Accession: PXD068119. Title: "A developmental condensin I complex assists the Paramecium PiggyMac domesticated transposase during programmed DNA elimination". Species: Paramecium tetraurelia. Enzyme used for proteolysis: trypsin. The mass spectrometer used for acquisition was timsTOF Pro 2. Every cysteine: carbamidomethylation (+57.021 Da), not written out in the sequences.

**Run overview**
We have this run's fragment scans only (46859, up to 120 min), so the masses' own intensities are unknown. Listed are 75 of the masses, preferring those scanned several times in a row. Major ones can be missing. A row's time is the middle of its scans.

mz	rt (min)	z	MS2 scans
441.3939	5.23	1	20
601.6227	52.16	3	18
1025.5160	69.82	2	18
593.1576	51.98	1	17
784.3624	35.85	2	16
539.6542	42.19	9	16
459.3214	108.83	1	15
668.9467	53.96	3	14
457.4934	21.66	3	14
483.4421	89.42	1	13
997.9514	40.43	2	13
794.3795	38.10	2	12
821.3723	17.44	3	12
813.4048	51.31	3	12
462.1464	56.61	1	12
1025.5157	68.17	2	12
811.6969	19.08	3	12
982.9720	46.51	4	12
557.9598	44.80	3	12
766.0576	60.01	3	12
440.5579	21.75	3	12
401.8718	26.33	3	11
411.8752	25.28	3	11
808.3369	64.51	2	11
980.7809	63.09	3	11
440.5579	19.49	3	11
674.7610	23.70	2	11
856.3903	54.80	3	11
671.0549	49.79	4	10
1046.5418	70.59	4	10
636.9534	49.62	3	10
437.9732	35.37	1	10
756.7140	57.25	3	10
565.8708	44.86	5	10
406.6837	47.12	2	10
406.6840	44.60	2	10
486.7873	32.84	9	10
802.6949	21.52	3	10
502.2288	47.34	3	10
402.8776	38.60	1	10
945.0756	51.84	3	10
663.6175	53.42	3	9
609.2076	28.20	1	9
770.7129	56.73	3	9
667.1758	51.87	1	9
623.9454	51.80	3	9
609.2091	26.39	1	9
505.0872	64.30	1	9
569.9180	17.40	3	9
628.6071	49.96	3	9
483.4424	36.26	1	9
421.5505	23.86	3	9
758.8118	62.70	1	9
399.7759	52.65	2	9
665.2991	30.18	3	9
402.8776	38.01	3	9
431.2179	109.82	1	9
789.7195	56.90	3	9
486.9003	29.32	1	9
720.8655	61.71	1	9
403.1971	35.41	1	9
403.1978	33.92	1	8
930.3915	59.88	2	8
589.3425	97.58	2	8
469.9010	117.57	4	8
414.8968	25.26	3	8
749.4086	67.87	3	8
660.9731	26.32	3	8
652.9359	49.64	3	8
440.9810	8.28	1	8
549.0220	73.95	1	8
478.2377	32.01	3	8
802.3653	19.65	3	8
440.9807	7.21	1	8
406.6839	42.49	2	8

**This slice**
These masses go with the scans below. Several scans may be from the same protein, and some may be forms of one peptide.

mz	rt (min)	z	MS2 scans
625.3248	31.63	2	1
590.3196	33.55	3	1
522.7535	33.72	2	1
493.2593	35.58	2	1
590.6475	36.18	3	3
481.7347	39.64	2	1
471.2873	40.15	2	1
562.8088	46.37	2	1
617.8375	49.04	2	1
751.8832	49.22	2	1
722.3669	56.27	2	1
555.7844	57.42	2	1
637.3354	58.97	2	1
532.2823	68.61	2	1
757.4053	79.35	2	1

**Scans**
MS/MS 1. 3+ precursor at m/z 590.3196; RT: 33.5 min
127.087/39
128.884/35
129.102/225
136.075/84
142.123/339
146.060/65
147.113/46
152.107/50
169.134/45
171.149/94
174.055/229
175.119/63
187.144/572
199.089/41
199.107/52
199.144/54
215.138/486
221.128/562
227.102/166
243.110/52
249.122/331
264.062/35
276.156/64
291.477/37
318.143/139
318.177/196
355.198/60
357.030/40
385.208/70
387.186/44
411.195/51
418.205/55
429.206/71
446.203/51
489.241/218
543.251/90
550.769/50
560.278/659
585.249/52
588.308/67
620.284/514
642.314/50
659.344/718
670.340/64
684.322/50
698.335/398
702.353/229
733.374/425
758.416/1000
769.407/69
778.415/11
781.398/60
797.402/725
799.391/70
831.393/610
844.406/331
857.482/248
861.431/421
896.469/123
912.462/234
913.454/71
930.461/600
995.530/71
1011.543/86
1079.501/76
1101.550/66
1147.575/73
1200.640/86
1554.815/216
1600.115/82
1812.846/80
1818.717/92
Hits:
* ITPEKDDLVVVNQNGK, probability 99%
Protein: Single-stranded DNA binding protein Ssb-like OB fold domain-containing protein (GSPATT00033846001, A0C0Q3)
Ions assigned: 129.102: y(1)-H2O, 147.113: y(1), 187.144: a(2), 215.138: b(2), 318.177: y(3), 355.198: internal-PEK, 429.206: y(4)-NH3, 543.251: y(5)-NH3, 560.278: y(5), 585.249: internal-PEKDD, 642.314: y(6)-NH3, 659.344: y(6), 698.335: internal-PEKDDL, 758.416: y(7), 769.407: y(14)-NH3^2+, 799.391: b(7), 857.482: y(8), 912.462: b(8), 1011.543: b(9), 1554.815: y(14)

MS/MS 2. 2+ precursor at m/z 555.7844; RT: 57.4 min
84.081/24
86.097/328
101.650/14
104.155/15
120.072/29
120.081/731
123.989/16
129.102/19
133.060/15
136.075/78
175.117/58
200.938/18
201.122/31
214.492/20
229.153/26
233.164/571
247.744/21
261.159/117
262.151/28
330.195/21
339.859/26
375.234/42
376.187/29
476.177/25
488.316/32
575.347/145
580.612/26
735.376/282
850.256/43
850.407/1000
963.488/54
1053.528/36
Hits:
* FLDCSLLSR, probability 99%
Protein: Uncharacterized protein (GSPATT00020008001, A0DTG0)
Ions assigned: 86.097: imm L/I, 120.081: imm F, 175.117: y(1), 201.122: internal-SL, 233.164: a(2), 261.159: b(2), 262.151: y(2), 375.234: y(3), 376.187: b(3), 476.177: internal-LDCS, 488.316: y(4), 575.347: y(5), 735.376: y(6), 850.407: y(7), 963.488: y(8)

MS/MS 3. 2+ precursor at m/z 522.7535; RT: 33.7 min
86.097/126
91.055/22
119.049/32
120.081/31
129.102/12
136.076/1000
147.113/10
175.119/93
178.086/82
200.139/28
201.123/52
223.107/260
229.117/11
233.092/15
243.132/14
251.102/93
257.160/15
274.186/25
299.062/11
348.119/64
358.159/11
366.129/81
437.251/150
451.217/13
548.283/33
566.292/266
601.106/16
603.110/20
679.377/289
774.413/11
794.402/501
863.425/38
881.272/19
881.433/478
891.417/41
Hits:
* YSDIEYVR, probability 99%
Protein: Single-stranded DNA binding protein Ssb-like OB fold domain-containing protein (GSPATT00033846001, A0C0Q3)
Ions assigned: 86.097: imm L/I, 136.076: imm Y, 175.119: y(1), 201.123: internal-DI-CO, 223.107: a(2), 229.117: internal-DI, 233.092: b(2)-H2O, 243.132: internal-IE, 251.102: b(2), 257.160: y(2)-NH3, 274.186: y(2), 348.119: b(3)-H2O, 358.159: internal-DIE, 366.129: b(3), 437.251: y(3), 548.283: y(4)-H2O, 566.292: y(4), 679.377: y(5), 794.402: y(6), 863.425: y(7)-H2O, 881.433: y(7)

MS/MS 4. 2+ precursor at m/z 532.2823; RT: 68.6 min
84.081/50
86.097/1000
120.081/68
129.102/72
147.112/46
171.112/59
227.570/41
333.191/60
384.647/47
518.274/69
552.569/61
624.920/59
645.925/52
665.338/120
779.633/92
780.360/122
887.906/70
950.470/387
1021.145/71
Hits:
* LGLDFGQWK, probability 99%
Protein: Uncharacterized protein (GSPATT00012184001, A0D0R5)
Ions assigned: 84.081: imm K-NH3, 86.097: imm L/I, 120.081: imm F, 129.102: y(1)-H2O, 147.112: y(1), 171.112: b(2), 333.191: y(2), 518.274: y(4), 665.338: y(5), 780.360: y(6), 950.470: y(8)

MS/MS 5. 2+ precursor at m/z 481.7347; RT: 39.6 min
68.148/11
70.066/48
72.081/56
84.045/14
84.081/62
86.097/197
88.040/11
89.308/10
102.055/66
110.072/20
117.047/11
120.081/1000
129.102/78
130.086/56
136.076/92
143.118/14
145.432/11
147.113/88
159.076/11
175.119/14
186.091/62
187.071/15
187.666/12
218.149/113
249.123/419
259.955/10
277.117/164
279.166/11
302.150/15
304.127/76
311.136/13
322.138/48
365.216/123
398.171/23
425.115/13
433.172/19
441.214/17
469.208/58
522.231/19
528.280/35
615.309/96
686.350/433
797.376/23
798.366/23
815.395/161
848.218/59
Hits:
* FEASYFAK, probability 99%
Protein: Uncharacterized protein (GSPATT00012184001, A0D0R5)
Ions assigned: 84.045: imm E-H2O, 84.081: imm K-NH3, 102.055: imm E, 120.081: imm F, 129.102: y(1)-H2O, 130.086: y(1)-NH3, 136.076: imm Y, 147.113: y(1), 159.076: internal-AS, 218.149: y(2), 249.123: a(2), 277.117: b(2), 304.127: internal-ASY-H2O, 311.136: internal-YF, 322.138: internal-ASY, 365.216: y(3), 398.171: internal-SYF, 469.208: internal-ASYF, 528.280: y(4), 615.309: y(5), 686.350: y(6), 797.376: y(7)-H2O, 798.366: y(7)-NH3, 815.395: y(7)

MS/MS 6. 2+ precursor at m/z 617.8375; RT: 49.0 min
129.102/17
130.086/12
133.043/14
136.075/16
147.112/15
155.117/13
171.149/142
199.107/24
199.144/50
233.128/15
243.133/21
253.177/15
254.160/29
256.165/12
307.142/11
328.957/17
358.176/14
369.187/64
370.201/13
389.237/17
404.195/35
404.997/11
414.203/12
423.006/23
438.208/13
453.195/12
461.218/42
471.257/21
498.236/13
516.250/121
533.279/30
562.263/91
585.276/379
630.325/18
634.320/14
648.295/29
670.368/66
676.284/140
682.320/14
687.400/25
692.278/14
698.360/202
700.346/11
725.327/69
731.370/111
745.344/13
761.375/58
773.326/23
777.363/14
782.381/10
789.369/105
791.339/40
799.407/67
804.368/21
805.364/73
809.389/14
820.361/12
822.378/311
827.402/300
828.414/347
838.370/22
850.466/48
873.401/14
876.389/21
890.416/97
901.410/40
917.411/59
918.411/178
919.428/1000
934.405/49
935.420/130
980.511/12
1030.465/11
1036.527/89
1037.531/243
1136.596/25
Hits:
* VVGEYANILEK, probability 99%
Protein: Single-stranded DNA binding protein Ssb-like OB fold domain-containing protein (GSPATT00033846001, A0C0Q3)
Ions assigned: 129.102: y(1)-H2O, 130.086: y(1)-NH3, 136.075: imm Y, 147.112: y(1), 171.149: a(2), 199.144: b(2), 256.165: b(3), 389.237: y(3), 687.400: y(6), 850.466: y(7), 1036.527: y(9)

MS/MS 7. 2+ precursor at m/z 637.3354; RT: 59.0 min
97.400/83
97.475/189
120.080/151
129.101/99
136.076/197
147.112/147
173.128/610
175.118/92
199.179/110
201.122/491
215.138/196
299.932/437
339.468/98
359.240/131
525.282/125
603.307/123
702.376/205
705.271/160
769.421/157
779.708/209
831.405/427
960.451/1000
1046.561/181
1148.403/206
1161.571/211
Hits:
* ISIEEVDEIAR, probability 99%
Protein: Chromosome undetermined scaffold_52, whole genome shotgun sequence (drg_A82, Q3SDT2)
Ions assigned: 173.128: a(2), 175.118: y(1), 201.122: b(2), 359.240: y(3), 603.307: y(5), 702.376: y(6), 831.405: y(7), 960.451: y(8)

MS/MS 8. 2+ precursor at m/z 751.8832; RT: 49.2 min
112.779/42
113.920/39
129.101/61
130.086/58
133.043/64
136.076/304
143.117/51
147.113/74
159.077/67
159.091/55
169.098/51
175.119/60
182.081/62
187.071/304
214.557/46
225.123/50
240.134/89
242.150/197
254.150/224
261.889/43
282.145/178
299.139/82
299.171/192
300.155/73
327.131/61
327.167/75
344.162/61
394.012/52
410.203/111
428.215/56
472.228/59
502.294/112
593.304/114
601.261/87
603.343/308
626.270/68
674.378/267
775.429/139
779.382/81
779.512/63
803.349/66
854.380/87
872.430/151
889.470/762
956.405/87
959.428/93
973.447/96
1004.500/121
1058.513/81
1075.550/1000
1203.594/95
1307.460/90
Hits:
* EGIQWNTATNQLK, probability 99%
Protein: Uncharacterized protein (GSPATT00012184001, A0D0R5)
Ions assigned: 129.101: y(1)-H2O, 130.086: y(1)-NH3, 147.113: y(1), 159.077: a(2), 159.091: imm W, 187.071: b(2), 242.150: internal-IQ, 282.145: b(3)-H2O, 299.171: internal-GIQ, 300.155: b(3), 410.203: b(4)-H2O, 428.215: b(4), 502.294: y(4), 593.304: y(10)-H2O^2+, 603.343: y(5), 674.378: y(6), 775.429: y(7), 889.470: y(8), 1058.513: y(9)-NH3, 1075.550: y(9)

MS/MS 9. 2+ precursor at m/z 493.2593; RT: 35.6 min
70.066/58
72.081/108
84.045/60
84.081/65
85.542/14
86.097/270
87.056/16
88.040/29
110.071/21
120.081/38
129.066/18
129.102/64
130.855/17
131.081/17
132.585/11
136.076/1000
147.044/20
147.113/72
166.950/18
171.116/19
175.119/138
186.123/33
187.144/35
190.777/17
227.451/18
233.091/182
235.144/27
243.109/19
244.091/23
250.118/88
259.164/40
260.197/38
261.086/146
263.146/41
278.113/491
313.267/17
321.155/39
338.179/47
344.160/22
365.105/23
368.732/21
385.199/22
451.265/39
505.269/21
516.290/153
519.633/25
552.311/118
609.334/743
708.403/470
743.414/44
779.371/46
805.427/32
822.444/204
Hits:
* YNVGTIYR, probability 99%
Protein: asparagine--tRNA ligase (GSPATT00022142001, A0E106)
Ions assigned: 72.081: imm V, 86.097: imm L/I, 87.056: imm N, 136.076: imm Y, 175.119: y(1), 250.118: a(2), 261.086: b(2)-NH3, 278.113: b(2), 321.155: y(2)-NH3, 338.179: y(2), 451.265: y(3), 552.311: y(4), 609.334: y(5), 708.403: y(6), 822.444: y(7)

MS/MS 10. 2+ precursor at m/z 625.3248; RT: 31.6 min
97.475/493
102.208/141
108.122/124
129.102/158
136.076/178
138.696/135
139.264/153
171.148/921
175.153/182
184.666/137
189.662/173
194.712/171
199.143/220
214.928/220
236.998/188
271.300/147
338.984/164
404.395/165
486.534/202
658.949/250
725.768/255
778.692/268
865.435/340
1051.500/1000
Hits:
* VVGEYANQLEK, probability 60%
* other, probability 40%
Protein: a variant or close relative of Single-stranded DNA binding protein Ssb-like OB fold domain-containing protein (GSPATT00033846001, A0C0Q3), if the peptide is right
Ions assigned: 129.102: y(1)-H2O, 136.076: imm Y, 171.148: a(2), 199.143: b(2), 865.435: y(7), 1051.500: y(9)

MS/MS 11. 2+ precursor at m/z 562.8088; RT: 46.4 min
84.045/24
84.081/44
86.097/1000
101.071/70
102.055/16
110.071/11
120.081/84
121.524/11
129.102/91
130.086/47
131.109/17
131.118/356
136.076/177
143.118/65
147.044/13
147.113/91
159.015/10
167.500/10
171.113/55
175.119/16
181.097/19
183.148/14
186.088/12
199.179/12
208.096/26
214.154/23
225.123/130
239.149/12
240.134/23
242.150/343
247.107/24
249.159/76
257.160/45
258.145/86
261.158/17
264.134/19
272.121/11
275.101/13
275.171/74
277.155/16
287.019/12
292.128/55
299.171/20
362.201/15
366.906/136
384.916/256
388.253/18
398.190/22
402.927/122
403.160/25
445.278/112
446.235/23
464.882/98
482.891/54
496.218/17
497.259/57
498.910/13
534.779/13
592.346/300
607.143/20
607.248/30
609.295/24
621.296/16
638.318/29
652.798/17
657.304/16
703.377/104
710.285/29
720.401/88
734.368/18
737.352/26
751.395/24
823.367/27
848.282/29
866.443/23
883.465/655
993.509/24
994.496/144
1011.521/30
Hits:
* LQYQFGLQK, probability 99%
Protein: Uncharacterized protein (GSPATT00012184001, A0D0R5)
Ions assigned: 84.045: imm Q-NH3, 84.081: imm K-NH3, 86.097: imm L/I, 101.071: imm Q, 120.081: imm F, 129.102: y(1)-H2O, 130.086: y(1)-NH3, 136.076: imm Y, 143.118: internal-GL-CO, 147.113: y(1), 171.113: internal-GL, 214.154: a(2), 225.123: b(2)-NH3, 242.150: b(2), 257.160: y(2)-H2O, 258.145: y(2)-NH3, 264.134: internal-QY-CO, 275.171: y(2), 292.128: internal-QY, 299.171: internal-GLQ, 388.253: y(3), 445.278: y(4), 496.218: internal-YQFG, 592.346: y(5), 703.377: y(6)-NH3, 720.401: y(6), 737.352: b(6), 866.443: y(7)-NH3, 883.465: y(7), 994.496: y(8)-NH3, 1011.521: y(8)

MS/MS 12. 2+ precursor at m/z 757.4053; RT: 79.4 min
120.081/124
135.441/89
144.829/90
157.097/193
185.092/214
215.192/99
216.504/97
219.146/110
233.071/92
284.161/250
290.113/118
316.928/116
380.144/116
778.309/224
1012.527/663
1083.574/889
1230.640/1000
Hits:
* SPVFAGFLLNSAYK, probability 90%
Protein: Uncharacterized protein (GSPATT00020008001, A0DTG0)
Ions assigned: 120.081: imm F, 157.097: a(2), 185.092: b(2), 284.161: b(3), 1012.527: y(9), 1083.574: y(10), 1230.640: y(11)

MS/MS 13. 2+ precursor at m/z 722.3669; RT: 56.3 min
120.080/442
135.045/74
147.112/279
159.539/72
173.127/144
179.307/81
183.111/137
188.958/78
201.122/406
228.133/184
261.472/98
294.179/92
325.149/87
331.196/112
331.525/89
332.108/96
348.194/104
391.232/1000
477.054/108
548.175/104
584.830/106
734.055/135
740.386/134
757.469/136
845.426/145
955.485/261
Hits:
* LNNFSQSYVPFK, probability 99%
Protein: Uncharacterized protein (GSPATT00011313001, A0CY14)
Ions assigned: 120.080: imm F, 147.112: y(1), 228.133: b(2), 294.179: y(2), 325.149: b(3)-NH3, 391.232: y(3), 740.386: y(6), 955.485: y(8)

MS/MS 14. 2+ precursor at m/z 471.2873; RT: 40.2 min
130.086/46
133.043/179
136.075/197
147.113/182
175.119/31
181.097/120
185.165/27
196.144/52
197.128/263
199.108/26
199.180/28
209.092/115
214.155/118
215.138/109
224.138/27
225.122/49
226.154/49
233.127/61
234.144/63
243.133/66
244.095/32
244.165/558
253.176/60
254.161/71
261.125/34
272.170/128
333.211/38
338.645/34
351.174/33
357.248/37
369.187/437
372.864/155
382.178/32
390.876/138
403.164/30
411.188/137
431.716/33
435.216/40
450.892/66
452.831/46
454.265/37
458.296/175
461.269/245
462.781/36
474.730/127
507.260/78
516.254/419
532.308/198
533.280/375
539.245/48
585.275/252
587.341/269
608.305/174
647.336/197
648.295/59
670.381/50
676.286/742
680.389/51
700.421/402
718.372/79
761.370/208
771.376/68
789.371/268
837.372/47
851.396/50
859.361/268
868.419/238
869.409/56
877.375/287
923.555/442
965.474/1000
Hits:
* QILETLPK, probability 99%
Protein: Citrate synthase (GSPATT00031721001, A0BSH2)
Ions assigned: 130.086: y(1)-NH3, 147.113: y(1), 214.155: a(2), 224.138: b(2)-H2O, 225.122: b(2)-NH3, 226.154: y(2)-H2O, 244.165: y(2), 357.248: y(3), 458.296: y(4), 587.341: y(5), 680.389: b(6)-H2O, 700.421: y(6)

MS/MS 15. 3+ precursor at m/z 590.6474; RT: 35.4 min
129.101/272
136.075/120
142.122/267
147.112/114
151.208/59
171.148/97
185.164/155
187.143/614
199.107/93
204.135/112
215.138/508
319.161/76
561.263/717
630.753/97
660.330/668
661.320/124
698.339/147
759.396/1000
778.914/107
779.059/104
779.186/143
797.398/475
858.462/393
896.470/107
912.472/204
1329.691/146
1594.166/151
Compared with scan 1, this peptide measures about 0.98 Da heavier. Shared peaks include that scan's b(2), b(8) and y(1). Moved by the same mass: that scan's y(3) to 319.161, y(5) to 561.263, y(6) to 660.330, y(7) to 759.396, y(8) to 858.462.
Hits:
* ITPEKDDLVVVNQN[Deamidated]GK, probability 95%
Protein: Single-stranded DNA binding protein Ssb-like OB fold domain-containing protein (GSPATT00033846001, A0C0Q3)
Ions assigned: 129.101: y(1)-H2O, 147.112: y(1), 187.143: a(2), 199.107: internal-TP, 204.135: y(2), 215.138: b(2), 319.161: y(3), 561.263: y(5), 660.330: y(6), 698.339: internal-PEKDDL, 759.396: y(7), 858.462: y(8), 912.472: b(8), 1329.691: y(12)

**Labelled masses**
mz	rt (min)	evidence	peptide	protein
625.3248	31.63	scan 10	VVGEYANQLEK (uncertain)	a variant or close relative of Single-stranded DNA binding protein Ssb-like OB fold domain-containing protein (A0C0Q3), if the peptide is right
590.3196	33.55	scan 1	ITPEKDDLVVVNQNGK	Single-stranded DNA binding protein Ssb-like OB fold domain-containing protein (A0C0Q3)
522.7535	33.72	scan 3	YSDIEYVR	Single-stranded DNA binding protein Ssb-like OB fold domain-containing protein (A0C0Q3)
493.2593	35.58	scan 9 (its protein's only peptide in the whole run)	YNVGTIYR	asparagine--tRNA ligase (A0E106) (rests on one peptide)
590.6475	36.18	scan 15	ITPEKDDLVVVNQN[Deamidated]GK	Single-stranded DNA binding protein Ssb-like OB fold domain-containing protein (A0C0Q3)
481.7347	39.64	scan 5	FEASYFAK	Uncharacterized protein (A0D0R5)
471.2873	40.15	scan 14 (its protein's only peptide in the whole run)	QILETLPK	Citrate synthase (A0BSH2) (rests on one peptide)
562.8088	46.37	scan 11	LQYQFGLQK	Uncharacterized protein (A0D0R5)
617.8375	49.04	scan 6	VVGEYANILEK	Single-stranded DNA binding protein Ssb-like OB fold domain-containing protein (A0C0Q3)
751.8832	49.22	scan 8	EGIQWNTATNQLK	Uncharacterized protein (A0D0R5)
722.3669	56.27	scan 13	LNNFSQSYVPFK	Uncharacterized protein (A0CY14)
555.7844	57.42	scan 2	FLDCSLLSR	Uncharacterized protein (A0DTG0)
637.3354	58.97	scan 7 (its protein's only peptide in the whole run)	ISIEEVDEIAR	Chromosome undetermined scaffold_52, whole genome shotgun sequence (Q3SDT2) (rests on one peptide)
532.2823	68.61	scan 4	LGLDFGQWK	Uncharacterized protein (A0D0R5)
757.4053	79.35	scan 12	SPVFAGFLLNSAYK	Uncharacterized protein (A0DTG0)

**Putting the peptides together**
- Scans 1, 3, 6 and 15: 3 peptides of Single-stranded DNA binding protein Ssb-like OB fold domain-containing protein (GSPATT00033846001, A0C0Q3). These scans cover residues 71-81, 109-124 and 126-133 of its 201 residues. Scan 10 may belong here too.
- Scans 2 and 12: 2 peptides of Uncharacterized protein (GSPATT00020008001, A0DTG0). These scans cover residues 73-86 and 193-201 of its 214 residues.
- Scans 4, 5, 8 and 11: 4 peptides of Uncharacterized protein (GSPATT00012184001, A0D0R5). These scans cover residues 70-78, 82-89, 97-105 and 140-152 of its 275 residues.